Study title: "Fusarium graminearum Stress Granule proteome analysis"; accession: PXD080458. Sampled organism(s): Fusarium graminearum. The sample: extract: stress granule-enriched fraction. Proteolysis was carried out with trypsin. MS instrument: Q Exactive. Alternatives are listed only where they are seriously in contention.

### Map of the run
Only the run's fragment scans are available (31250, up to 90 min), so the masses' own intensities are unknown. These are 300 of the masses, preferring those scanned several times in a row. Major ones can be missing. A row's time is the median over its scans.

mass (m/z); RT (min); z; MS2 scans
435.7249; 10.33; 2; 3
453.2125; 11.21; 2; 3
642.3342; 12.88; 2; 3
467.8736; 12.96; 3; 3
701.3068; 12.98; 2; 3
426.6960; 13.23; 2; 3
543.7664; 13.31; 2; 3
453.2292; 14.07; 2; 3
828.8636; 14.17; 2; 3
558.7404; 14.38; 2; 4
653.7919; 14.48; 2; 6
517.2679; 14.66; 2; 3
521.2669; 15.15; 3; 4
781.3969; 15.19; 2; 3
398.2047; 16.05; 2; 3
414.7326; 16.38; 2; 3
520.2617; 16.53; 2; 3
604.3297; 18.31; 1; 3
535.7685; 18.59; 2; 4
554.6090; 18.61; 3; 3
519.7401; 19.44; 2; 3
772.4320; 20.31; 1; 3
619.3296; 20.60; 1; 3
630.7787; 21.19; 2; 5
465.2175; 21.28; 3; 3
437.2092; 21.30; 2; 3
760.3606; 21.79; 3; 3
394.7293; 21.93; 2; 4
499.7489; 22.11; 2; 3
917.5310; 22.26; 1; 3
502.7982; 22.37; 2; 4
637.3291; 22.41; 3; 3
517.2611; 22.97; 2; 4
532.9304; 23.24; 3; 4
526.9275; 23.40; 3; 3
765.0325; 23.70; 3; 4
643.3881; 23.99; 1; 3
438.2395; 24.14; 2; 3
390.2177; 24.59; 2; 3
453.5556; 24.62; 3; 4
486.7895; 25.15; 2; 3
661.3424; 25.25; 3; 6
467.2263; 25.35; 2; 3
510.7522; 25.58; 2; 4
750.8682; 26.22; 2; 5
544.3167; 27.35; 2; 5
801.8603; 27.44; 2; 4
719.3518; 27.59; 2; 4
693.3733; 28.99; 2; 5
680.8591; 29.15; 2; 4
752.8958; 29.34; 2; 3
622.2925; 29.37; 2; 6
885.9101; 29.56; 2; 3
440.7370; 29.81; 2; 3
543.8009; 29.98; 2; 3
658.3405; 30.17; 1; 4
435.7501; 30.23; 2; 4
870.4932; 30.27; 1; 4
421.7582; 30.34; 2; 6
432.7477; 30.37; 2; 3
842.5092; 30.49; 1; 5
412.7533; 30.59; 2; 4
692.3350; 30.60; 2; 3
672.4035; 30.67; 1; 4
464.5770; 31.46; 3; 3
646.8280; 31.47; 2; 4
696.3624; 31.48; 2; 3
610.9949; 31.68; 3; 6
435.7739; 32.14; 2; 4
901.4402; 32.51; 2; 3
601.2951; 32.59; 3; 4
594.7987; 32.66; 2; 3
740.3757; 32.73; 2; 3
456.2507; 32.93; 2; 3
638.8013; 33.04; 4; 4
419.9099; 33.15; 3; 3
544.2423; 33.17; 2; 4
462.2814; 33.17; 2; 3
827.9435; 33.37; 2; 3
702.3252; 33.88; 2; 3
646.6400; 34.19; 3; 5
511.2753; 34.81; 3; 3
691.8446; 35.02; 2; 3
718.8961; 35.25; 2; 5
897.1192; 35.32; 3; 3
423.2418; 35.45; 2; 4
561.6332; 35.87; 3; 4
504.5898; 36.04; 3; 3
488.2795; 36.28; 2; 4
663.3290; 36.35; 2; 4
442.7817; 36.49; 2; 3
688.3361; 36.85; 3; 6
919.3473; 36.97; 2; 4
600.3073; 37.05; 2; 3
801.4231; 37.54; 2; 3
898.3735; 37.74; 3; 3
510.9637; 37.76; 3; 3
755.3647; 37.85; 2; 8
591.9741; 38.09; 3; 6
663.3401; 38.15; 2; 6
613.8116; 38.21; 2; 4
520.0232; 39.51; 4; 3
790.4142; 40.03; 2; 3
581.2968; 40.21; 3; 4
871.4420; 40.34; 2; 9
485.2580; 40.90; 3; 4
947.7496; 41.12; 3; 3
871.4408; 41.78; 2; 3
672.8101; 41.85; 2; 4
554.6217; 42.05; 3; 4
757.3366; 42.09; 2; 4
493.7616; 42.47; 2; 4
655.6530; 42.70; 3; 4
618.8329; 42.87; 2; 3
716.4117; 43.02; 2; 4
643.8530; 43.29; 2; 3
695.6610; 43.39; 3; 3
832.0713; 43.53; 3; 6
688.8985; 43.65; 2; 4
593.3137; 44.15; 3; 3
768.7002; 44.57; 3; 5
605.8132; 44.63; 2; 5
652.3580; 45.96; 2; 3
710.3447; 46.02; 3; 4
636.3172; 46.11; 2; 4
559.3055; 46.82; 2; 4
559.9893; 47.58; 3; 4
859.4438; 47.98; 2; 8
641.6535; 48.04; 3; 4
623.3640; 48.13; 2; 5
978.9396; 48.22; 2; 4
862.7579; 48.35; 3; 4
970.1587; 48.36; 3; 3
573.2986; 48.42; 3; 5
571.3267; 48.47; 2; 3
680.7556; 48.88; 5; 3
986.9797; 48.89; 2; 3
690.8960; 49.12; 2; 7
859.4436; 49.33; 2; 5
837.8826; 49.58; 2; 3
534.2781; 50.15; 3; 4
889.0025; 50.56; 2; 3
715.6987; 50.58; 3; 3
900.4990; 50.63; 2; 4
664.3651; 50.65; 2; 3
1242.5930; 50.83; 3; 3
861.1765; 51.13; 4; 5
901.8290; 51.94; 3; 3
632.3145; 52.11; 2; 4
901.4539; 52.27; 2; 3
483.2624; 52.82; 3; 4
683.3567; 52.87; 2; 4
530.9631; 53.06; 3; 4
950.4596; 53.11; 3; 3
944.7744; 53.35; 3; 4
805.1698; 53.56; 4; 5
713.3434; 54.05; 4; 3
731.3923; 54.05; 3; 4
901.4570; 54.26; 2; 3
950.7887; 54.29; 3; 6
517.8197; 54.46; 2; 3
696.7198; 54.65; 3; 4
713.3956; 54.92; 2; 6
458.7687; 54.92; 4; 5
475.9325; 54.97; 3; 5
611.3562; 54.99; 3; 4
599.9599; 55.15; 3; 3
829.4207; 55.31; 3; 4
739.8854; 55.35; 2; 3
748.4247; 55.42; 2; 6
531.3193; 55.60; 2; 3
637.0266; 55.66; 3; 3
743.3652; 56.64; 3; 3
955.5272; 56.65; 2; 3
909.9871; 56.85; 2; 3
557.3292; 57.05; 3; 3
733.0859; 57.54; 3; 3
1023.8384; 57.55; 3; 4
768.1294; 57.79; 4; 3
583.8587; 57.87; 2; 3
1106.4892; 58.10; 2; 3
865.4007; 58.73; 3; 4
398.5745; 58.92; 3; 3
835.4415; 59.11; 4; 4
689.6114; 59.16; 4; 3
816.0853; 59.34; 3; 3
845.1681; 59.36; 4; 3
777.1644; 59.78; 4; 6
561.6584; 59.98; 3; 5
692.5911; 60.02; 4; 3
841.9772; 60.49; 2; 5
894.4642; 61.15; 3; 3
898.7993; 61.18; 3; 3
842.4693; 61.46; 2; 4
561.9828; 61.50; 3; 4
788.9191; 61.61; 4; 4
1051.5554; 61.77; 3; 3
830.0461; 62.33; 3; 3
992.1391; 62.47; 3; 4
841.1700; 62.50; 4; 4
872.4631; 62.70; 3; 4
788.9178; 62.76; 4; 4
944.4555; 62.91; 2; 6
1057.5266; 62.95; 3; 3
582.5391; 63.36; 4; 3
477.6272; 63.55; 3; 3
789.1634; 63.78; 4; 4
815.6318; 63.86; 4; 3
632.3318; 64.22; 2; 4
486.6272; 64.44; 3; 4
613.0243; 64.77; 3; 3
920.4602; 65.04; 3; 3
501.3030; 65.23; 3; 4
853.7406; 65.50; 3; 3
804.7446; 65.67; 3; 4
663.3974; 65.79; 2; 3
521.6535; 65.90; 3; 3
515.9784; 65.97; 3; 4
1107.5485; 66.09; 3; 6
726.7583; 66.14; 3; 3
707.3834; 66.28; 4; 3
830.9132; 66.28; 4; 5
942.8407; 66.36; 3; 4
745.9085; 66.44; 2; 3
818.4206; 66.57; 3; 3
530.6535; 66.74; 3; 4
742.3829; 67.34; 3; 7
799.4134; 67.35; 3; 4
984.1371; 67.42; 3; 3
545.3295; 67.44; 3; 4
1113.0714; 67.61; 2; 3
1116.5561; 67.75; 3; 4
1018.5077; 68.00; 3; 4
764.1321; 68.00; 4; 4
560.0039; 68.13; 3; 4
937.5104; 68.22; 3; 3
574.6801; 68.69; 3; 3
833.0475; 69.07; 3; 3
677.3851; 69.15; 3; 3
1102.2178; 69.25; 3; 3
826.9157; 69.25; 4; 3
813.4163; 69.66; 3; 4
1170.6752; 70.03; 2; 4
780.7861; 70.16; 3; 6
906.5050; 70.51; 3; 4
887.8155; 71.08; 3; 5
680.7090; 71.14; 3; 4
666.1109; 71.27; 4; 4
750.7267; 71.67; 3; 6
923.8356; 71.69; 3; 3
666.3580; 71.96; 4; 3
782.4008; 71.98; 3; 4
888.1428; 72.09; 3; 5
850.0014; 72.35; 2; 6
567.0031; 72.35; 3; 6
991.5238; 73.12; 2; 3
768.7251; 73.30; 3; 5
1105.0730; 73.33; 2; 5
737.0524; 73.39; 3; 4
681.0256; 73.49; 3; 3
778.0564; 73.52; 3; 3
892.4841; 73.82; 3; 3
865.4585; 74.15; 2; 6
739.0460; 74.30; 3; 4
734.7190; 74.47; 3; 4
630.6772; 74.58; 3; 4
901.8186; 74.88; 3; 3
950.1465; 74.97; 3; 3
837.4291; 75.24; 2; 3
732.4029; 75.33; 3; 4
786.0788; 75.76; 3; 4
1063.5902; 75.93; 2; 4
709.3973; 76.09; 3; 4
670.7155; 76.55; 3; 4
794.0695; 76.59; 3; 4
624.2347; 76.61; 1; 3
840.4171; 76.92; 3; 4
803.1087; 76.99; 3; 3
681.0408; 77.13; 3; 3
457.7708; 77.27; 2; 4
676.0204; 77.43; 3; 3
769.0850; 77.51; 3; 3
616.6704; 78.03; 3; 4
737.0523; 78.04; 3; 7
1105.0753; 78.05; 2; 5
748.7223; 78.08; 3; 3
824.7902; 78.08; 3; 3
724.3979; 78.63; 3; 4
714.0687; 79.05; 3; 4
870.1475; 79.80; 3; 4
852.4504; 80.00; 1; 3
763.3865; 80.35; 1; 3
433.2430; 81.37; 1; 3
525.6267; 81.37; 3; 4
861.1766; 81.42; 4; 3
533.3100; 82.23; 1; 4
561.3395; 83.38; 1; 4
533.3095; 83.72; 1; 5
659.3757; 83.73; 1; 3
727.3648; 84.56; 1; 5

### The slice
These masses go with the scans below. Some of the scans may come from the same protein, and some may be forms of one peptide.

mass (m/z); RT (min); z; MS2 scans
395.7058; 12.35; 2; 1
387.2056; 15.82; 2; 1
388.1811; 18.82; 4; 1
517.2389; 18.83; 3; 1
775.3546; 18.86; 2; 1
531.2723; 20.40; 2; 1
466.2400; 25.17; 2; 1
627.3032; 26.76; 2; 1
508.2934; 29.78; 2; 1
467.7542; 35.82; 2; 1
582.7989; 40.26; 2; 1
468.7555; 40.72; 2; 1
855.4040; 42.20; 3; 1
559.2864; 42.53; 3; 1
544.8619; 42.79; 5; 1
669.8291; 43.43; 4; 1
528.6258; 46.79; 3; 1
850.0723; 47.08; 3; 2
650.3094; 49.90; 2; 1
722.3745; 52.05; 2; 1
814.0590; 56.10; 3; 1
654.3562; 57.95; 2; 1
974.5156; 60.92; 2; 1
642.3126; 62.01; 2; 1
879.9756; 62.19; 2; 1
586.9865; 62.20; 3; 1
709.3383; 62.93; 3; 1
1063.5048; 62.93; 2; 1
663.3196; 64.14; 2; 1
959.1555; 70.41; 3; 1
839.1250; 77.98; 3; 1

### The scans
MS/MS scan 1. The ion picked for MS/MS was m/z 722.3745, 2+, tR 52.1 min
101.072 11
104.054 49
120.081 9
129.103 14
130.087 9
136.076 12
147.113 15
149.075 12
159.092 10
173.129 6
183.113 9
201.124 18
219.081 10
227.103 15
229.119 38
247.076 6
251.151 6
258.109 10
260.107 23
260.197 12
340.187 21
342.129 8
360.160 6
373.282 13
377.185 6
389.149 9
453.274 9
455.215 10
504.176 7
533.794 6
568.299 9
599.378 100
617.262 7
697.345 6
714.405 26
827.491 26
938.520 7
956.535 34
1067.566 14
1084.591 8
ID: LDMQEIDPELLK, 99%
Protein: Ornithine cyclodeaminase (FUG_LOCUS220807, A0A2H3H8Q7, Gibberella zeae)
Fragment matches: imm Q 101.072; imm M 104.054; y1-H2O 129.103; y1-NH3 130.087; y1 147.113; a2 201.124; DM-CO internal 219.081; PE internal 227.103; b2 229.119; DM internal 247.076; QE internal 258.109; MQ internal 260.107; y2 260.197; PEL internal 340.187; DPE internal 342.129; b3 360.160; y3 373.282; MQE internal 389.149; PELL internal 453.274; EIDP internal 455.215; DMQE internal 504.176; y9-H2O²⁺ 533.794; y5 599.378; b5 617.262; y6 714.405; y7 827.491; y8-H2O 938.520; y8 956.535; y9-NH3 1067.566; y9 1084.591

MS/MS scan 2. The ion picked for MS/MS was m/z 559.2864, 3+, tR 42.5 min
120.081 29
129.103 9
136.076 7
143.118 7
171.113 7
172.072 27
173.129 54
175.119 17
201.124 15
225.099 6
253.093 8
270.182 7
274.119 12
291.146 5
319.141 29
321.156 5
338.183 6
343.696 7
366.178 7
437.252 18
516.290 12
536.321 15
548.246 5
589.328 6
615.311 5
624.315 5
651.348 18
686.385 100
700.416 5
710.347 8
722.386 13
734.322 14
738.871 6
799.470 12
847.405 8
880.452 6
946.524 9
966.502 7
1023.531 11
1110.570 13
ID: TVIDHSGPFADVVYR, 99%
Protein: Ornithine cyclodeaminase (FUG_LOCUS220807, A0A2H3H8Q7, Gibberella zeae)
Fragment matches: imm F 120.081; imm Y 136.076; a2 173.129; y1 175.119; b2 201.124; HS internal 225.099; DH internal 253.093; y2-NH3 321.156; y2 338.183; IDH internal 366.178; y3 437.252; y4 536.321; y11-H2O²⁺ 615.311; y11²⁺ 624.315; y5 651.348; b7 710.347; y6 722.386; y8 966.502; y9 1023.531; y10 1110.570

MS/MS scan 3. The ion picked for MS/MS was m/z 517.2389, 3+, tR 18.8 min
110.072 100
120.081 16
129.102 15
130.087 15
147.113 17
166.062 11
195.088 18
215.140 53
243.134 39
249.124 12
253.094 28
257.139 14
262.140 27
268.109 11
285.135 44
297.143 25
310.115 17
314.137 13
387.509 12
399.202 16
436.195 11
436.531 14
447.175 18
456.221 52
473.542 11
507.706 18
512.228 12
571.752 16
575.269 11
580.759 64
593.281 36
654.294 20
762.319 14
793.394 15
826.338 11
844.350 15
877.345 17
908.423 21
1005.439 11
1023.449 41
ID: IEFHDDSIHGHDK, 99%
Protein: Phosphoserine phosphatase (FUG_LOCUS511569, A0A2H3FYT3, Gibberella zeae)
Fragment matches: imm H 110.072; imm F 120.081; y1-H2O 129.102; y1-NH3 130.087; y1 147.113; HG internal 195.088; a2 215.140; b2 243.134; HD internal 253.094; FH-CO internal 257.139; y2 262.140; FH internal 285.135; y5²⁺ 297.143; GHD internal 310.115; y10³⁺ 387.509; y3 399.202; y11³⁺ 436.531; HGHD internal 447.175; y4 456.221; y9²⁺ 512.228; y10-H2O²⁺ 571.752; y5-H2O 575.269; y10²⁺ 580.759; y5 593.281; y11²⁺ 654.294; y7 793.394; b7-H2O 826.338; b7 844.350; y8 908.423; y9-H2O 1005.439; y9 1023.449

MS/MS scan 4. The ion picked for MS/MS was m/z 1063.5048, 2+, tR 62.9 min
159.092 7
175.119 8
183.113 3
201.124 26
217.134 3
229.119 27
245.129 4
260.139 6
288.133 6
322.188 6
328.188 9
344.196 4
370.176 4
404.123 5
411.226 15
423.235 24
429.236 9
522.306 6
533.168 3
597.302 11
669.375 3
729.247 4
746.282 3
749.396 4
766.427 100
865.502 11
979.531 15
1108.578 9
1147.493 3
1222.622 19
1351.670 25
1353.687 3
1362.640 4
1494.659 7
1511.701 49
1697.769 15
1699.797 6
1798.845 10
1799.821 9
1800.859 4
ID: DLVTWC(cam)ENENVPFVTFR, 99%
Protein: Phosphoserine phosphatase (FUG_LOCUS511569, A0A2H3FYT3, Gibberella zeae)
Fragment matches: imm W 159.092; y1 175.119; a2 201.124; PF-CO internal 217.134; b2 229.119; PF internal 245.129; TW-CO internal 260.139; TW internal 288.133; y2 322.188; b3 328.188; VPF internal 344.196; C(cam)EN internal 404.123; b4-H2O 411.226; y3 423.235; b4 429.236; y4 522.306; C(cam)ENE internal 533.168; b5-H2O 597.302; y5 669.375; y6-NH3 749.396; y6 766.427; y7 865.502; y8 979.531; y9 1108.578; y10 1222.622; y11 1351.670; y12-NH3 1494.659; y12 1511.701; y13 1697.769; y14 1798.845

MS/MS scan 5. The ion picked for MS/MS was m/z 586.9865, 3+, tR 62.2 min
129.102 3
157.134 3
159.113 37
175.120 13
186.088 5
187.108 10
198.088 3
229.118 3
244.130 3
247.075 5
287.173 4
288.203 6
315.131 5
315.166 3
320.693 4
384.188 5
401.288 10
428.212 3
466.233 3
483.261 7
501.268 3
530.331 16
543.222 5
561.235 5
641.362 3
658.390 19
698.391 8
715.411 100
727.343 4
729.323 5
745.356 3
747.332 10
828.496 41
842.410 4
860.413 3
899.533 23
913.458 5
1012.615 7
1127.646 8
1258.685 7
ID: SVGTGVMDLAIGQELLR, 99%
Protein: Ornithine cyclodeaminase (FUG_LOCUS220807, A0A2H3H8Q7, Gibberella zeae)
Fragment matches: a2 159.113; y1 175.120; GQ internal 186.088; b2 187.108; DL internal 229.118; b3 244.130; MD internal 247.075; y2 288.203; GQE internal 315.131; VGTG internal 315.166; y5-H2O²⁺ 320.693; b5-H2O 384.188; y3 401.288; IGQE internal 428.212; b6-H2O 483.261; b6 501.268; y4 530.331; y5-NH3 641.362; y5 658.390; y6-NH3 698.391; y6 715.411; b8-H2O 729.323; b8 747.332; y7 828.496; b9-H2O 842.410; b9 860.413; y8 899.533; y9 1012.615; y10 1127.646; y11 1258.685

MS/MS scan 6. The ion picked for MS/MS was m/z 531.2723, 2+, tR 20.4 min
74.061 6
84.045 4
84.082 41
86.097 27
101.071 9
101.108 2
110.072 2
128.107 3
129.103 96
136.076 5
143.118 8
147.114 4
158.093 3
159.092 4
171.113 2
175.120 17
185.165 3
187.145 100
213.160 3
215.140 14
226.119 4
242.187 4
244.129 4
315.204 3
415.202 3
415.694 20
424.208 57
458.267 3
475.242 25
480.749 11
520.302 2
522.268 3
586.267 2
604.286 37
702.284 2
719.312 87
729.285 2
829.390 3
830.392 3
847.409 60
ID: TLKDEGGWR, 99%
Protein: Phosphoserine phosphatase (FUG_LOCUS511569, A0A2H3FYT3, Gibberella zeae)
Fragment matches: a1 74.061; imm E-H2O 84.045; imm K-NH3 84.082; imm L/I 86.097; imm K 101.108; y1-NH3 158.093; imm W 159.092; y1 175.120; a2 187.145; b2 215.140; LK internal 242.187; KD internal 244.129; y7-H2O²⁺ 415.202; y7-NH3²⁺ 415.694; y7²⁺ 424.208; b4 458.267; y4 475.242; y8²⁺ 480.749; p-H2O²⁺ 522.268; y5 604.286; y6-NH3 702.284; y6 719.312; y7-H2O 829.390; y7 847.409

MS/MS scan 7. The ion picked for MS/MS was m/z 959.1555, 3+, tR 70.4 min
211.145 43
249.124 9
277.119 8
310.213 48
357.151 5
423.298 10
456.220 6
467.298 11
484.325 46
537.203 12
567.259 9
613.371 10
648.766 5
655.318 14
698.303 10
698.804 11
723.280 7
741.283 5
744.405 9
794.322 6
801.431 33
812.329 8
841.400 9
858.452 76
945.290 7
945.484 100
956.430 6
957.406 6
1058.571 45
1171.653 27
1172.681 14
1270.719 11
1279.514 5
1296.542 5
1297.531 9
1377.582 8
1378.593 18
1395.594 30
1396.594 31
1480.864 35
ID: EFYDWAQQNNVPIVILSGGMEPVIR, 99%
Protein: Phosphoserine phosphatase (FUG_LOCUS511569, A0A2H3FYT3, Gibberella zeae)
Fragment matches: PI internal 211.145; a2 249.124; b2 277.119; VPI internal 310.213; QNN internal 357.151; PIVI internal 423.298; QNNV internal 456.220; y4-NH3 467.298; y4 484.325; b4-H2O 537.203; y5 613.371; b5-H2O 723.280; b5 741.283; y6 744.405; b6-H2O 794.322; y7 801.431; b6 812.329; y8 858.452; y9 945.484; y10 1058.571; y11 1171.653; y12 1270.719; b10-NH3 1279.514; b10 1296.542; b11-H2O 1377.582; b11-NH3 1378.593; b11 1395.594; b11 isotope 1396.594; y14 1480.864

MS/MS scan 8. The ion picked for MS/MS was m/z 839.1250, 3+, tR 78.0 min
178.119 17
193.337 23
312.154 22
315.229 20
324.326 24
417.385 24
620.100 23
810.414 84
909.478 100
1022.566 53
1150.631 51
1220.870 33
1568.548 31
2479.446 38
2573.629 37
ID: ALLDTLLGPGWDIQIVSNYVTAR, 60%
Protein: Phosphoserine phosphatase (FUG_LOCUS511569, A0A2H3FYT3, Gibberella zeae), if the peptide is right
Fragment matches: y7 810.414; y8 909.478; y9 1022.566; y10 1150.631

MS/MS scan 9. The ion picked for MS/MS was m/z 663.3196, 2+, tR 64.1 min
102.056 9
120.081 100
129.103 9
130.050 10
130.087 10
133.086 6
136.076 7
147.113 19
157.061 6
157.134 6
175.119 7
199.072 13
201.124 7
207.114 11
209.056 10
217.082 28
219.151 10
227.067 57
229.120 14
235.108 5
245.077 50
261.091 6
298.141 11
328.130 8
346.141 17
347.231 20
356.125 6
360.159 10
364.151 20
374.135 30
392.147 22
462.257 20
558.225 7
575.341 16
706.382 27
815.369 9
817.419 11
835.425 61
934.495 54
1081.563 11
ID: (ac)-DSFVEMLDSIK, 85%
Protein: Phosphoserine phosphatase (FUG_LOCUS511569, A0A2H3FYT3, Gibberella zeae)
Fragment matches: imm E 102.056; imm F 120.081; y1-H2O 129.103; a1 130.050; y1-NH3 130.087; y1 147.113; SI internal 201.124; SF-CO internal 207.114; a2 217.082; b2-H2O 227.067; VE internal 229.120; SF internal 235.108; b2 245.077; EM internal 261.091; y3 347.231; VEM internal 360.159; a3 364.151; b3-H2O 374.135; b3 392.147; y4 462.257; y5 575.341; y6 706.382; y7-H2O 817.419; y7 835.425; y8 934.495; y9 1081.563

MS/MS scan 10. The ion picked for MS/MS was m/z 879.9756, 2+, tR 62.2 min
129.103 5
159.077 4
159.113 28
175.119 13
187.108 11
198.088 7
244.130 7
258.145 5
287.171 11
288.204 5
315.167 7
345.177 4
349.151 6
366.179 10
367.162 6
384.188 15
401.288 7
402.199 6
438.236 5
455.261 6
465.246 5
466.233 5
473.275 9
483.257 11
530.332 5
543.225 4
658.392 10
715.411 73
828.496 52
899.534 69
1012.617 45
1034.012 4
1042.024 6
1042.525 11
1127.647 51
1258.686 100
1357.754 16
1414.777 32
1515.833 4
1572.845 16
The same neutral mass as scan 5, at another charge and at about the same time. Shared peaks include that scan's y4, y5, y6, y7, y8, y9, y10 and y11.
ID: SVGTGVMDLAIGQELLR, 99%
Protein: Ornithine cyclodeaminase (FUG_LOCUS220807, A0A2H3H8Q7, Gibberella zeae)
Fragment matches: GT internal 159.077; a2 159.113; y1 175.119; b2 187.108; b3 244.130; VGT internal 258.145; y2 288.204; VGTG internal 315.167; b4 345.177; b5-H2O 384.188; y3 401.288; b5 402.199; b6-H2O 483.257; y4 530.332; y5 658.392; y6 715.411; y7 828.496; y8 899.534; y9 1012.617; y10 1127.647; y11 1258.686; y12 1357.754; y13 1414.777; y14 1515.833; y15 1572.845

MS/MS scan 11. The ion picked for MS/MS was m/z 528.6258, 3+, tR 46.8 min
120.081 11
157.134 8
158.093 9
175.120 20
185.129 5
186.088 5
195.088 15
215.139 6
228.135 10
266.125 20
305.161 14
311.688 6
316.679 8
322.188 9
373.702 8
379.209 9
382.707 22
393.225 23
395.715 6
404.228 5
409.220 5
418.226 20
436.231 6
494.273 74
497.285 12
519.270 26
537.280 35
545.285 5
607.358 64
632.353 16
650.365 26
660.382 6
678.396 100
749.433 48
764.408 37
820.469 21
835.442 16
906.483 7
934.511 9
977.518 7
ID: GHAIGTLNAAALTAFR, 99%
Protein: Ornithine cyclodeaminase (FUG_LOCUS220807, A0A2H3H8Q7, Gibberella zeae)
Fragment matches: imm F 120.081; AI-CO internal 157.134; y1-NH3 158.093; y1 175.120; AI internal 185.129; NA internal 186.088; b2 195.088; TL internal 215.139; LN internal 228.135; b3 266.125; y2-NH3 305.161; b7-H2O²⁺ 316.679; y2 322.188; b8-H2O²⁺ 373.702; b4 379.209; b8²⁺ 382.707; y3 393.225; b9-H2O²⁺ 409.220; b9²⁺ 418.226; b5 436.231; y4 494.273; b6-H2O 519.270; b6 537.280; y5 607.358; b7-H2O 632.353; b7 650.365; y6-H2O 660.382; y6 678.396; y7 749.433; b8 764.408; y8 820.469; b9 835.442; b10 906.483; y9 934.511; b11 977.518

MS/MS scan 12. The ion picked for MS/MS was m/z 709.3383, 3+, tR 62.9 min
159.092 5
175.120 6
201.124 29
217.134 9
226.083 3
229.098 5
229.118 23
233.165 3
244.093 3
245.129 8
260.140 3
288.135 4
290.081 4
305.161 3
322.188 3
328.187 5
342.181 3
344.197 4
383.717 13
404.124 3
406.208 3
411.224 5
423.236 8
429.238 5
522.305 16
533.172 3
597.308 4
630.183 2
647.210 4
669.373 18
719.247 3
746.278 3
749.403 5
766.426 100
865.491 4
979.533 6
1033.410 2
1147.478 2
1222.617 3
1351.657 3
The same neutral mass as scan 4, at another charge and at about the same time. Shared peaks include scan 4's y3, y4, y5, y6, y7, y8, y10 and y11.
ID: DLVTWC(cam)ENENVPFVTFR, 99%
Protein: Phosphoserine phosphatase (FUG_LOCUS511569, A0A2H3FYT3, Gibberella zeae)
Fragment matches: imm W 159.092; y1 175.120; a2 201.124; PF-CO internal 217.134; EN-H2O internal 226.083; b2 229.118; EN internal 244.093; PF internal 245.129; TW-CO internal 260.140; TW internal 288.135; C(cam)E internal 290.081; y2-NH3 305.161; y2 322.188; b3 328.187; VPF internal 344.197; y6²⁺ 383.717; C(cam)EN internal 404.124; y3-NH3 406.208; b4-H2O 411.224; y3 423.236; b4 429.238; y4 522.305; b5-H2O 597.308; y5 669.373; y6-NH3 749.403; y6 766.426; y7 865.491; y8 979.533; b9 1147.478; y10 1222.617; y11 1351.657

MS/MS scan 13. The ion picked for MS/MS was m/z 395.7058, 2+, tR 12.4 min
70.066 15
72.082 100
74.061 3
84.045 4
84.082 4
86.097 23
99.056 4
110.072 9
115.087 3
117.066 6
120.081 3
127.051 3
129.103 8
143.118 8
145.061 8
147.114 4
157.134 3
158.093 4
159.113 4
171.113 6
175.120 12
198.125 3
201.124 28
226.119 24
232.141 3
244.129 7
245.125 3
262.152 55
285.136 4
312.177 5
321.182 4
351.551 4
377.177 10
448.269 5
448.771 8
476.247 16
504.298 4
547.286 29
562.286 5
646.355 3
ID: GSVAVDSR, 99%
Protein: Ornithine cyclodeaminase (FUG_LOCUS220807, A0A2H3H8Q7, Gibberella zeae)
Fragment matches: imm V 72.082; a2 117.066; b2-H2O 127.051; VA-CO internal 143.118; b2 145.061; y1-NH3 158.093; VA internal 171.113; y1 175.120; b3-H2O 226.119; b3 244.129; y2-NH3 245.125; y2 262.152; y3 377.177; y4 476.247; y5 547.286; y6 646.355

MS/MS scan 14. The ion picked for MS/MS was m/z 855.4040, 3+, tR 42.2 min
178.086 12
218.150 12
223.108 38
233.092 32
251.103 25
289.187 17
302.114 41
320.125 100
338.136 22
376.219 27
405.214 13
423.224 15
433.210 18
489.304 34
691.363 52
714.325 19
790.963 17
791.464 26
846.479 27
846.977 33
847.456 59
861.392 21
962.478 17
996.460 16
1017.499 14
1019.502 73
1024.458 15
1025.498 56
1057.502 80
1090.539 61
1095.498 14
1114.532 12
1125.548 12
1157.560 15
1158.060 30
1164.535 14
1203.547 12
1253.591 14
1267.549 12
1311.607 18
ID: YSSLPDRPTM(ox)FYAGDGVSDLSAAK, 99%
Protein: Phosphoserine phosphatase (FUG_LOCUS511569, A0A2H3FYT3, Gibberella zeae)
Fragment matches: y2 218.150; a2 223.108; b2-H2O 233.092; b2 251.103; y3 289.187; b3-H2O 320.125; b3 338.136; y4 376.219; b4-H2O 433.210; y5 489.304; y7 691.363; PDRPTM(ox) internal 714.325; y9 847.456; y10 962.478; b9 1017.499; y11 1019.502; y20-CH4SO²⁺ 1025.498; y20²⁺ 1057.502; y12 1090.539; y22²⁺ 1157.560; y22²⁺ isotope 1158.060; b10 1164.535; y13 1253.591; b11 1311.607

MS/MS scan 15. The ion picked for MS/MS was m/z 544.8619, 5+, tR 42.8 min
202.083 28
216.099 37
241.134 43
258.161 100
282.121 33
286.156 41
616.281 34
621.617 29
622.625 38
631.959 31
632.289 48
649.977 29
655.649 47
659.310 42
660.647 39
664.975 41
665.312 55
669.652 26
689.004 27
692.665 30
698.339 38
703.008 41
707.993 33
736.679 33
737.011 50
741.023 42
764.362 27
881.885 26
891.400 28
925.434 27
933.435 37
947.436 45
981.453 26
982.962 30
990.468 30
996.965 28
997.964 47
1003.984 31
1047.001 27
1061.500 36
ID: unknown

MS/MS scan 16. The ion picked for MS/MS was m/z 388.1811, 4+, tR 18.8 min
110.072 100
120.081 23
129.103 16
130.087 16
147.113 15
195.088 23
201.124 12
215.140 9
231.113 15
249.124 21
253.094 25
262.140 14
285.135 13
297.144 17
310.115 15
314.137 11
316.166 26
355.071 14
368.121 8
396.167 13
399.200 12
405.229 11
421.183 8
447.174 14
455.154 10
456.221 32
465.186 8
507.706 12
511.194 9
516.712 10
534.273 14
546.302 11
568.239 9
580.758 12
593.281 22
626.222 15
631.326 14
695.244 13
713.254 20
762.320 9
Same neutral mass as scan 3, in a different charge state and at about the same time. Recurring here: scan 3's y1, y2, y3, y4, y5, y5²⁺ and y10²⁺.
ID: IEFHDDSIHGHDK, 99%
Protein: Phosphoserine phosphatase (FUG_LOCUS511569, A0A2H3FYT3, Gibberella zeae)
Fragment matches: imm H 110.072; imm F 120.081; y1-H2O 129.103; y1-NH3 130.087; y1 147.113; HG internal 195.088; SI internal 201.124; a2 215.140; HD internal 253.094; y2 262.140; FH internal 285.135; y5²⁺ 297.144; GHD internal 310.115; HDD internal 368.121; y3 399.200; HGHD internal 447.174; HDDS internal 455.154; y4 456.221; y10²⁺ 580.758; y5 593.281

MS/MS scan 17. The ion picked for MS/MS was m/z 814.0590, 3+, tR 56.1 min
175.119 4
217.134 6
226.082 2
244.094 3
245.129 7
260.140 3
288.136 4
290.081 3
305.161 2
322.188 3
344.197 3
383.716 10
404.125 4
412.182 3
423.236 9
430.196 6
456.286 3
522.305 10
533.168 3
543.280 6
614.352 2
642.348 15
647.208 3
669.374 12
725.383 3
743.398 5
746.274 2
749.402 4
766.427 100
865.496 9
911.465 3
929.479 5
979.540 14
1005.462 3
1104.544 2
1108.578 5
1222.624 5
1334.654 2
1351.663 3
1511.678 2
Compared with scan 4, the neutral mass is about 314.16 Da heavier. Recurring here: scan 4's y4, y5, y6, y7, y8, y9, y10 and y11. Moved by the same mass: scan 4's b2 to 543.280 (b5 here), b3 to 642.348 (b6 here), b4 to 743.398 (b7 here).
ID: ADKDLVTWC(cam)ENENVPFVTFR, 99%
Protein: Phosphoserine phosphatase (FUG_LOCUS511569, A0A2H3FYT3, Gibberella zeae)
Fragment matches: y1 175.119; PF-CO internal 217.134; EN-H2O internal 226.082; EN internal 244.094; PF internal 245.129; TW-CO internal 260.140; TW internal 288.136; C(cam)E internal 290.081; y2-NH3 305.161; y2 322.188; VPF internal 344.197; y6²⁺ 383.716; C(cam)EN internal 404.125; b4-H2O 412.182; y3 423.236; b4 430.196; KDLV internal 456.286; y4 522.305; C(cam)ENE internal 533.168; b5 543.280; a6 614.352; b6 642.348; y5 669.374; b7-H2O 725.383; b7 743.398; y6-NH3 749.402; y6 766.427; y7 865.496; b8-H2O 911.465; b8 929.479; y8 979.540; y9 1108.578; y10 1222.624; y11 1351.663

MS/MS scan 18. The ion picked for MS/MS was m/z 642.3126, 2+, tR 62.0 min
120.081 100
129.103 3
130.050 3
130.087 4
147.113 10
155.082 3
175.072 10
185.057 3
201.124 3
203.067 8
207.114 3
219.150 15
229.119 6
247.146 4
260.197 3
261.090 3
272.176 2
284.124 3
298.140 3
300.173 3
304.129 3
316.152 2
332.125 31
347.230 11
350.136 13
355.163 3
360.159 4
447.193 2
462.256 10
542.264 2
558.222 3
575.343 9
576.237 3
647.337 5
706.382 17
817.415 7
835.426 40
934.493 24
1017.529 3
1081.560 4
Compared with scan 9, this peptide measures about 42.01 Da lighter. Recurring here: that scan's y1, y3, y4, y5, y6, y7, y8 and y9. Moved by the same mass: that scan's b2 to 203.067, b3 to 350.136.
ID: DSFVEMLDSIK, 99%
Protein: Phosphoserine phosphatase (FUG_LOCUS511569, A0A2H3FYT3, Gibberella zeae)
Fragment matches: imm F 120.081; y1-H2O 129.103; y1-NH3 130.087; y1 147.113; a2 175.072; b2-H2O 185.057; SI internal 201.124; b2 203.067; FV-CO internal 219.150; VE internal 229.119; FV internal 247.146; y2 260.197; EM internal 261.090; LDS-H2O internal 298.140; LDS internal 316.152; b3-H2O 332.125; y3 347.230; b3 350.136; VEM internal 360.159; MLDS internal 447.193; y4 462.256; y5 575.343; y6 706.382; y7-H2O 817.415; y7 835.426; y8 934.493; y9 1081.560

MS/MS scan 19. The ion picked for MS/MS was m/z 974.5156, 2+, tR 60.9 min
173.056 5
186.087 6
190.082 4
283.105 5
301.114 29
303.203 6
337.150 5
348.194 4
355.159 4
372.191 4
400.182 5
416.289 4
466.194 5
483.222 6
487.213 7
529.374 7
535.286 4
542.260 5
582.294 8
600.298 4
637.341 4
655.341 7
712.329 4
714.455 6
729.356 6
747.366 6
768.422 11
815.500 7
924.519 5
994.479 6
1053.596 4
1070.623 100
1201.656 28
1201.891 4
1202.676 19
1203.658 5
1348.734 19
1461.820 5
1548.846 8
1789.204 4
ID: DGQVSLFMPGTTGQLLGVK, 99%
Protein: Ornithine cyclodeaminase (FUG_LOCUS220807, A0A2H3H8Q7, Gibberella zeae)
Fragment matches: b2 173.056; GQ internal 186.087; b3-H2O 283.105; b3 301.114; y3 303.203; SLF internal 348.194; a4 372.191; b4 400.182; y4 416.289; b5 487.213; y5 529.374; PGTTGQ internal 542.260; b6-H2O 582.294; b6 600.298; y7 714.455; b7-H2O 729.356; b7 747.366; y8 815.500; y11-NH3 1053.596; y11 1070.623; y12 1201.656; y13 1348.734; y14 1461.820; y15 1548.846

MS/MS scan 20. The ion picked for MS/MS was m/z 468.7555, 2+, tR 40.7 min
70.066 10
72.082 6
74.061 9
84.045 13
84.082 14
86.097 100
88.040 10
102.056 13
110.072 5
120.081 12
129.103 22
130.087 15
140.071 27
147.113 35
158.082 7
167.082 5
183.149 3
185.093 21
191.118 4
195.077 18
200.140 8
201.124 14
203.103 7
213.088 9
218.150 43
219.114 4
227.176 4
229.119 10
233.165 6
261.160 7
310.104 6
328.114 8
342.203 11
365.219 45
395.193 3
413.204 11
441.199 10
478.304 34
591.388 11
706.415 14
ID: ETDLLFAK, 99%
Protein: Phosphoserine phosphatase (FUG_LOCUS511569, A0A2H3FYT3, Gibberella zeae)
Fragment matches: imm T 74.061; imm E-H2O 84.045; imm K-NH3 84.082; imm L/I 86.097; imm D 88.040; a1 102.056; imm F 120.081; y1-H2O 129.103; y1-NH3 130.087; y1 147.113; FA-CO internal 191.118; y2-H2O 200.140; y2-NH3 201.124; a2 203.103; b2-H2O 213.088; y2 218.150; FA internal 219.114; LL internal 227.176; DL internal 229.119; LF-CO internal 233.165; LF internal 261.160; b3-H2O 328.114; DLL internal 342.203; y3 365.219; b4-H2O 441.199; y4 478.304; y5 591.388; y6 706.415

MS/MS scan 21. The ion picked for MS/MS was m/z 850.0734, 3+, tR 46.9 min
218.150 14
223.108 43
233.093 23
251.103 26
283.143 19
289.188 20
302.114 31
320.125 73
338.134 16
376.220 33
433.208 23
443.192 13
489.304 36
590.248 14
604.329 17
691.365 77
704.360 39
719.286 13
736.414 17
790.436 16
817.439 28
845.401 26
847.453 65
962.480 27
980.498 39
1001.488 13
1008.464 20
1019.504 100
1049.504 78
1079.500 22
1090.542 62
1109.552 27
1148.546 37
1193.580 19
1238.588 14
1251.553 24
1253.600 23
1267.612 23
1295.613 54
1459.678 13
Against scan 14, the neutral mass is about 15.99 Da lighter. Shared peaks include scan 14's y4, y5, y7, y9, y10, y11, y12 and y13. Shifted by that mass, divided by the ion's charge: scan 14's b10 to 1148.546, b11 to 1295.613, y20²⁺ to 1049.504.
ID: YSSLPDRPTMFYAGDGVSDLSAAK, 99%
Protein: Phosphoserine phosphatase (FUG_LOCUS511569, A0A2H3FYT3, Gibberella zeae)
Fragment matches: y2 218.150; a2 223.108; b2-H2O 233.093; b2 251.103; y3 289.188; b3-H2O 320.125; b3 338.134; y4 376.220; b4-H2O 433.208; y5 489.304; y6 604.329; y7 691.365; y8 790.436; y9 847.453; y10 962.480; y11-H2O 1001.488; y11 1019.504; y20²⁺ 1049.504; y12 1090.542; b10 1148.546; y13 1253.600; a11 1267.612; b11 1295.613

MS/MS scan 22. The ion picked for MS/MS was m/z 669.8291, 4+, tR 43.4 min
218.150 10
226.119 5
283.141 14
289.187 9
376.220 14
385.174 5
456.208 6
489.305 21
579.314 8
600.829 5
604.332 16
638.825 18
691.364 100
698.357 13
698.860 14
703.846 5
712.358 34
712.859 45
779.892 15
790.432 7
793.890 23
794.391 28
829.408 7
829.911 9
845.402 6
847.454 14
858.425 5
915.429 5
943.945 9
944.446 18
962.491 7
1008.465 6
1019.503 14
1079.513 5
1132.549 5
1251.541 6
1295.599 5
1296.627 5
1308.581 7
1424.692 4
Relative to scan 21, this peptide measures about 128.09 Da heavier. Recurring here: scan 21's y3, y4, y5, y6, y7, y8, y9 and y11.
ID: KYSSLPDRPTMFYAGDGVSDLSAAK, 99%
Protein: Phosphoserine phosphatase (FUG_LOCUS511569, A0A2H3FYT3, Gibberella zeae)
Fragment matches: y2 218.150; y3 289.187; y4 376.220; y5 489.305; b5 579.314; y6 604.332; b11²⁺ 638.825; y7 691.364; b12-NH3²⁺ 703.846; b12²⁺ 712.358; b12²⁺ isotope 712.859; y8 790.432; b13²⁺ 793.890; b13²⁺ isotope 794.391; b14²⁺ 829.408; b14²⁺ isotope 829.911; y9 847.454; b16²⁺ 915.429; b17²⁺ 943.945; b17²⁺ isotope 944.446; y11 1019.503

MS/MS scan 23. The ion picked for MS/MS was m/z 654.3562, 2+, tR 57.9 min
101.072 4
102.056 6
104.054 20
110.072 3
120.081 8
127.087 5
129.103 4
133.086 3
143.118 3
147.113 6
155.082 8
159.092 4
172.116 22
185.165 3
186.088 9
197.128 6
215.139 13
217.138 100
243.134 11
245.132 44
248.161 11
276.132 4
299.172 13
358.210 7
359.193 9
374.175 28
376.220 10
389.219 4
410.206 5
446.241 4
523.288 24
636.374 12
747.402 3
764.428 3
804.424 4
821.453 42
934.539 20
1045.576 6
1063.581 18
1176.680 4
ID: MLEIGQLFQTK, 99%
Protein: Ornithine cyclodeaminase (FUG_LOCUS220807, A0A2H3H8Q7, Gibberella zeae)
Fragment matches: imm Q 101.072; imm E 102.056; imm M 104.054; imm F 120.081; y1-H2O 129.103; y1 147.113; GQ internal 186.088; LE-CO internal 215.139; a2 217.138; LE internal 243.134; b2 245.132; y2 248.161; IGQ internal 299.172; y3-H2O 358.210; y3-NH3 359.193; b3 374.175; y3 376.220; QLF internal 389.219; GQLF internal 446.241; y4 523.288; y5 636.374; y6-NH3 747.402; y6 764.428; y7-NH3 804.424; y7 821.453; y8 934.539; y9-H2O 1045.576; y9 1063.581

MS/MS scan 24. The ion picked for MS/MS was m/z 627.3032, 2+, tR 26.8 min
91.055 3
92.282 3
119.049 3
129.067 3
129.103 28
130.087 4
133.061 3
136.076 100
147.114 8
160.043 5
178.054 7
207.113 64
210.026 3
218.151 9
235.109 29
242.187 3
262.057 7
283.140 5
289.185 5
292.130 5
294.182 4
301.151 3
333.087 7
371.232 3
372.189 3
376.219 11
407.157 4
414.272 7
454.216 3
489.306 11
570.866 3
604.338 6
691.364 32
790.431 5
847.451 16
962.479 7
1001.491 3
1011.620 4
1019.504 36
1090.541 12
Compared with scan 21, the neutral mass is about 1294.61 Da lighter. Shared peaks include that scan's y5, y6, y7, y8, y9, y10, y11 and y12.
ID: YAGDGVSDLSAAK, 99%
Protein: Phosphoserine phosphatase (FUG_LOCUS511569, A0A2H3FYT3, Gibberella zeae)
Fragment matches: AG internal 129.067; y1-H2O 129.103; y1-NH3 130.087; imm Y 136.076; y1 147.114; a2 207.113; y2 218.151; b2 235.109; y3 289.185; b3 292.130; y4 376.219; b4 407.157; y5 489.306; y6 604.338; y7 691.364; y8 790.431; y9 847.451; y10 962.479; y11-H2O 1001.491; y11 1019.504; y12 1090.541

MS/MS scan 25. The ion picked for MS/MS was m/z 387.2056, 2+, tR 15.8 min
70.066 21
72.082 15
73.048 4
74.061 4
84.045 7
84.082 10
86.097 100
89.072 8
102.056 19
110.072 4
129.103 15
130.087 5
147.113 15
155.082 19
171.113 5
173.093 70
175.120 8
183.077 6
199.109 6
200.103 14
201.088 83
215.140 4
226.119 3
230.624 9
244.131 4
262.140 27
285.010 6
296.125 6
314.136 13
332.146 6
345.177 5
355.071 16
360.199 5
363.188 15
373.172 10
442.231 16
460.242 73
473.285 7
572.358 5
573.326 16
ID: AEIPTDK, 99%
Protein: Ornithine cyclodeaminase (FUG_LOCUS220807, A0A2H3H8Q7, Gibberella zeae)
Fragment matches: imm P 70.066; imm T 74.061; imm E-H2O 84.045; imm K-NH3 84.082; imm L/I 86.097; imm E 102.056; y1-H2O 129.103; y1-NH3 130.087; y1 147.113; PT-CO internal 171.113; a2 173.093; b2-H2O 183.077; PT internal 199.109; b2 201.088; y4²⁺ 230.624; y2-H2O 244.131; y2 262.140; PTD-H2O internal 296.125; PTD internal 314.136; y3-H2O 345.177; y3 363.188; y4-H2O 442.231; y4 460.242; y5 573.326

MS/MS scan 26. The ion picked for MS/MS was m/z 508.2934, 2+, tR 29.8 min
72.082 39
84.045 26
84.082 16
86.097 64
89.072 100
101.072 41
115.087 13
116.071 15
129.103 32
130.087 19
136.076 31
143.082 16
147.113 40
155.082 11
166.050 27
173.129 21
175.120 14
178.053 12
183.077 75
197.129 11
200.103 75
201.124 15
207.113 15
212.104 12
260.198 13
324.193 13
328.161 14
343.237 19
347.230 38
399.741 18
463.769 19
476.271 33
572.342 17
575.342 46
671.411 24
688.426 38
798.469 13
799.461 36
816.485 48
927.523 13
ID: AQQLVESLK, 99%
Protein: Ornithine cyclodeaminase (FUG_LOCUS220807, A0A2H3H8Q7, Gibberella zeae)
Fragment matches: imm V 72.082; imm E-H2O 84.045; imm K-NH3 84.082; imm L/I 86.097; imm Q 101.072; y1-H2O 129.103; y1-NH3 130.087; y1 147.113; SL-CO internal 173.129; b2-NH3 183.077; b2 200.103; SL internal 201.124; y2 260.198; b3 328.161; y3 347.230; y7-H2O²⁺ 399.741; y8-H2O²⁺ 463.769; y4 476.271; y5 575.342; y6 688.426; y7-H2O 798.469; y7-NH3 799.461; y7 816.485; y8-NH3 927.523

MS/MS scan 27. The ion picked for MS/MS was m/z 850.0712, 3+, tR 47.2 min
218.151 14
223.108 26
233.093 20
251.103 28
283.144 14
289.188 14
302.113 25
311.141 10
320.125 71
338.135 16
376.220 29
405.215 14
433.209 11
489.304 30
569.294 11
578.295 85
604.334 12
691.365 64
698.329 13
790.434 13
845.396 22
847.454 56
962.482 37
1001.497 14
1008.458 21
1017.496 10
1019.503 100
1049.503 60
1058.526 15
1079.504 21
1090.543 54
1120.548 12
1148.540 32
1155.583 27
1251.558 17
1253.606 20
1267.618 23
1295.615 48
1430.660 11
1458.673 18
Same precursor as scan 21 and at about the same time. The peaks in common include that scan's y7, y8, y9, y10, y11, y12, y13 and y20²⁺.
ID: YSSLPDRPTMFYAGDGVSDLSAAK, 99%
Protein: Phosphoserine phosphatase (FUG_LOCUS511569, A0A2H3FYT3, Gibberella zeae)
Fragment matches: y2 218.151; a2 223.108; b2-H2O 233.093; b2 251.103; FY-CO internal 283.144; y3 289.188; FY internal 311.141; b3-H2O 320.125; b3 338.135; y4 376.220; b4-H2O 433.209; y5 489.304; y6 604.334; y7 691.365; PDRPTM internal 698.329; y8 790.434; y9 847.454; y10 962.482; y11-H2O 1001.497; b9 1017.496; y11 1019.503; y20²⁺ 1049.503; y12 1090.543; a10 1120.548; b10 1148.540; y13 1253.606; a11 1267.618; b11 1295.615; b12 1458.673

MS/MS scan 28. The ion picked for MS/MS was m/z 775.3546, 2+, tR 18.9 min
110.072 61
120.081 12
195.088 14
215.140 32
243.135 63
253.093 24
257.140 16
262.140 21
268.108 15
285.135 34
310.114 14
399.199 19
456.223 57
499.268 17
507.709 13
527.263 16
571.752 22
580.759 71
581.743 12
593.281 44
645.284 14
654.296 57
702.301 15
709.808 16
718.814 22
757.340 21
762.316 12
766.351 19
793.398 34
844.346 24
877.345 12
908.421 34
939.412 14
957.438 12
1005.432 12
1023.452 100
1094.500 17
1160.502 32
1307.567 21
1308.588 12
Same neutral mass as scan 3, in a different charge state and at about the same time. The peaks in common include that scan's y3, y4, y5, y7, y8, y9, y10²⁺ and y11²⁺.
ID: IEFHDDSIHGHDK, 99%
Protein: Phosphoserine phosphatase (FUG_LOCUS511569, A0A2H3FYT3, Gibberella zeae)
Fragment matches: imm H 110.072; imm F 120.081; HG internal 195.088; a2 215.140; b2 243.135; HD internal 253.093; FH-CO internal 257.140; y2 262.140; FH internal 285.135; GHD internal 310.114; y3 399.199; y4 456.223; a4 499.268; b4 527.263; y10-H2O²⁺ 571.752; y10²⁺ 580.759; y5 593.281; y11-H2O²⁺ 645.284; y11²⁺ 654.296; b12²⁺ 702.301; y12-H2O²⁺ 709.808; y12²⁺ 718.814; p-H2O²⁺ 766.351; y7 793.398; b7 844.346; y8 908.421; b8-H2O 939.412; b8 957.438; y9-H2O 1005.432; y9 1023.452; b9 1094.500; y10 1160.502; y11 1307.567

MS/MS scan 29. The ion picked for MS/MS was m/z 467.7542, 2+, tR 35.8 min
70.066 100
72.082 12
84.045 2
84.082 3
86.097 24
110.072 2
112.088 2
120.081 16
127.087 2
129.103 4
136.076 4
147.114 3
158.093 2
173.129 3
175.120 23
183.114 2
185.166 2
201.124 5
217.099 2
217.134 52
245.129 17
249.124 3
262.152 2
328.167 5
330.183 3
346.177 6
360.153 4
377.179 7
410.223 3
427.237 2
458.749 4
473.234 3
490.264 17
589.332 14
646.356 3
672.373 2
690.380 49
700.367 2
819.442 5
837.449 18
ID: PFTVLSDR, 99%
Protein: Ornithine cyclodeaminase (FUG_LOCUS220807, A0A2H3H8Q7, Gibberella zeae)
Fragment matches: imm P 70.066; imm V 72.082; imm L/I 86.097; imm R-NH3 112.088; imm F 120.081; y1-NH3 158.093; TV-CO internal 173.129; y1 175.120; TV-H2O internal 183.114; TV internal 201.124; a2 217.134; b2 245.129; FT internal 249.124; b3-H2O 328.167; b3 346.177; y3-NH3 360.153; y3 377.179; y7-H2O²⁺ 410.223; b4-H2O 427.237; p-H2O²⁺ 458.749; y4-NH3 473.234; y4 490.264; y5 589.332; y6-H2O 672.373; y6 690.380; y7-H2O 819.442; y7 837.449

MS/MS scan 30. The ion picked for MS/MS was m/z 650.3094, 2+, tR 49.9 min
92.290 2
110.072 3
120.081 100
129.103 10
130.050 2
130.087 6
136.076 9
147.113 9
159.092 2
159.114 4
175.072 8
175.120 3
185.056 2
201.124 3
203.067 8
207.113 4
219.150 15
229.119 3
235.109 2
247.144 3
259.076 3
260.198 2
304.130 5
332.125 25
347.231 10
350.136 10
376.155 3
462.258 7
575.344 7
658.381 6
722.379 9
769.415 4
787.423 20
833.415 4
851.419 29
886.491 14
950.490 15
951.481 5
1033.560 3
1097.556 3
Relative to scan 18, the neutral mass is about 15.99 Da heavier. The peaks in common include scan 18's b2, b3, y1, y2, y3, y4 and y5. Shifted by that mass: that scan's y6 to 722.379, y7 to 851.419, y8 to 950.490, y9 to 1097.556.
ID: DSFVEM(ox)LDSIK, 99%
Protein: Phosphoserine phosphatase (FUG_LOCUS511569, A0A2H3FYT3, Gibberella zeae)
Fragment matches: imm F 120.081; y1-H2O 129.103; y1-NH3 130.087; y1 147.113; a2 175.072; b2-H2O 185.056; SI internal 201.124; b2 203.067; SF-CO internal 207.113; FV-CO internal 219.150; VE internal 229.119; SF internal 235.109; FV internal 247.144; y2 260.198; b3-H2O 332.125; y3 347.231; b3 350.136; VEM(ox) internal 376.155; y4 462.258; y5 575.344; y6-CH4SO 658.381; y6 722.379; y7-CH4SO 787.423; y7-H2O 833.415; y7 851.419; y8-CH4SO 886.491; y8 950.490; y9-CH4SO 1033.560; y9 1097.556

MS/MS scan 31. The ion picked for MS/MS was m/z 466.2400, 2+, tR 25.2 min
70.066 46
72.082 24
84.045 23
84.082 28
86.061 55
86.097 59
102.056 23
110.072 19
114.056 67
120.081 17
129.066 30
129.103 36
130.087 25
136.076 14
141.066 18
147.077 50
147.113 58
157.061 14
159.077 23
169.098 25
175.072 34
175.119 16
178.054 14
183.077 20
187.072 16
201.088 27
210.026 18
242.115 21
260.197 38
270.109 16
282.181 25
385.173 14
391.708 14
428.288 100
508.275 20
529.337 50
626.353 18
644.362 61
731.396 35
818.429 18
ID: (ac)-ASSDTPALK, 99%
Protein: Phosphoserine phosphatase (FUG_LOCUS511569, A0A2H3FYT3, Gibberella zeae)
Fragment matches: imm P 70.066; imm K-NH3 84.082; a1 86.061; imm L/I 86.097; b1 114.056; y1-H2O 129.103; y1-NH3 130.087; SS-CO internal 147.077; y1 147.113; SS-H2O internal 157.061; PA internal 169.098; SS internal 175.072; b2-H2O 183.077; b2 201.088; y2 260.197; b3-H2O 270.109; PAL internal 282.181; DTPA internal 385.173; y4 428.288; y5 529.337; y6-H2O 626.353; y6 644.362; y7 731.396; y8 818.429

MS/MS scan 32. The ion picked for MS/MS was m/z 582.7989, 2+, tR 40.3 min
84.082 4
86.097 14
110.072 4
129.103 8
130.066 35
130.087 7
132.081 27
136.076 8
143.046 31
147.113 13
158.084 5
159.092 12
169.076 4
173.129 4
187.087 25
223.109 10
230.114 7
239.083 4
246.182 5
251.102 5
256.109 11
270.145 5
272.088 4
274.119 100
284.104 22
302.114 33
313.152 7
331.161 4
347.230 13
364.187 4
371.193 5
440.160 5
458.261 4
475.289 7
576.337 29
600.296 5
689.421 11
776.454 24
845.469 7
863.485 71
ID: DWSSITQTVK, 99%
Protein: Phosphoserine phosphatase (FUG_LOCUS511569, A0A2H3FYT3, Gibberella zeae)
Fragment matches: imm K-NH3 84.082; imm L/I 86.097; y1-H2O 129.103; y1-NH3 130.087; y1 147.113; imm W 159.092; TQ internal 230.114; y2 246.182; a2 274.119; b2-H2O 284.104; b2 302.114; TQT-H2O internal 313.152; TQT internal 331.161; y3 347.230; y4-NH3 458.261; y4 475.289; y5 576.337; y6 689.421; y7 776.454; y8-H2O 845.469; y8 863.485

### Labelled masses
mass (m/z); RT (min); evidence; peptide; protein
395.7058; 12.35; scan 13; GSVAVDSR; Ornithine cyclodeaminase (A0A2H3H8Q7)
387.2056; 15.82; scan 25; AEIPTDK; Ornithine cyclodeaminase (A0A2H3H8Q7)
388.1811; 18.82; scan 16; IEFHDDSIHGHDK; Phosphoserine phosphatase (A0A2H3FYT3)
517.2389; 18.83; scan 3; IEFHDDSIHGHDK; Phosphoserine phosphatase (A0A2H3FYT3)
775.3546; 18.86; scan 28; IEFHDDSIHGHDK; Phosphoserine phosphatase (A0A2H3FYT3)
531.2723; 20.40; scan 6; TLKDEGGWR; Phosphoserine phosphatase (A0A2H3FYT3)
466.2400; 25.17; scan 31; (ac)-ASSDTPALK; Phosphoserine phosphatase (A0A2H3FYT3)
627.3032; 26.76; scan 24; YAGDGVSDLSAAK; Phosphoserine phosphatase (A0A2H3FYT3)
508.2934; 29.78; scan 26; AQQLVESLK; Ornithine cyclodeaminase (A0A2H3H8Q7)
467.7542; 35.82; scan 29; PFTVLSDR; Ornithine cyclodeaminase (A0A2H3H8Q7)
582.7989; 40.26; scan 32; DWSSITQTVK; Phosphoserine phosphatase (A0A2H3FYT3)
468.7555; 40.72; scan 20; ETDLLFAK; Phosphoserine phosphatase (A0A2H3FYT3)
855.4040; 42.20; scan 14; YSSLPDRPTM(ox)FYAGDGVSDLSAAK; Phosphoserine phosphatase (A0A2H3FYT3)
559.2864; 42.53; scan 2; TVIDHSGPFADVVYR; Ornithine cyclodeaminase (A0A2H3H8Q7)
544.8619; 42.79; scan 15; unknown; -
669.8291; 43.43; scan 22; KYSSLPDRPTMFYAGDGVSDLSAAK; Phosphoserine phosphatase (A0A2H3FYT3)
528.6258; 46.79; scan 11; GHAIGTLNAAALTAFR; Ornithine cyclodeaminase (A0A2H3H8Q7)
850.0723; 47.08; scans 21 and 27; YSSLPDRPTMFYAGDGVSDLSAAK; Phosphoserine phosphatase (A0A2H3FYT3)
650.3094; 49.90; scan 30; DSFVEM(ox)LDSIK; Phosphoserine phosphatase (A0A2H3FYT3)
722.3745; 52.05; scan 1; LDMQEIDPELLK; Ornithine cyclodeaminase (A0A2H3H8Q7)
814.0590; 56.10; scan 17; ADKDLVTWC(cam)ENENVPFVTFR; Phosphoserine phosphatase (A0A2H3FYT3)
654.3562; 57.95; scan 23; MLEIGQLFQTK; Ornithine cyclodeaminase (A0A2H3H8Q7)
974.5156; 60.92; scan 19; DGQVSLFMPGTTGQLLGVK; Ornithine cyclodeaminase (A0A2H3H8Q7)
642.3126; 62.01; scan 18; DSFVEMLDSIK; Phosphoserine phosphatase (A0A2H3FYT3)
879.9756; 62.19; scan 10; SVGTGVMDLAIGQELLR; Ornithine cyclodeaminase (A0A2H3H8Q7)
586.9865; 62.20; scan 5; SVGTGVMDLAIGQELLR; Ornithine cyclodeaminase (A0A2H3H8Q7)
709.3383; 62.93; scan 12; DLVTWC(cam)ENENVPFVTFR; Phosphoserine phosphatase (A0A2H3FYT3)
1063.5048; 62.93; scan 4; DLVTWC(cam)ENENVPFVTFR; Phosphoserine phosphatase (A0A2H3FYT3)
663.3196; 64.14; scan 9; (ac)-DSFVEMLDSIK; Phosphoserine phosphatase (A0A2H3FYT3)
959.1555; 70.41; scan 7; EFYDWAQQNNVPIVILSGGMEPVIR; Phosphoserine phosphatase (A0A2H3FYT3)
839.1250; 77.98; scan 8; ALLDTLLGPGWDIQIVSNYVTAR (uncertain); Phosphoserine phosphatase (A0A2H3FYT3), if the peptide is right

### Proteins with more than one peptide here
- Scans 1, 2, 5, 10, 11, 13, 19, 23, 25, 26 and 29: 10 peptides of Ornithine cyclodeaminase (FUG_LOCUS220807, A0A2H3H8Q7, Gibberella zeae). These scans cover residues 2-9, 55-73, 101-116, 171-179, 247-281, 294-311 and 332-348 of its 362 residues.
- Scans 3, 4, 6, 7, 9, 12, 14, 16, 17, 18, 20, 21, 22, 24, 27, 28, 30, 31 and 32: 12 peptides of Phosphoserine phosphatase (FUG_LOCUS511569, A0A2H3FYT3, Gibberella zeae). These scans cover residues 2-10, 61-71, 93-117, 144-165 and 171-233 of its 250 residues. Scan 8 may belong here too.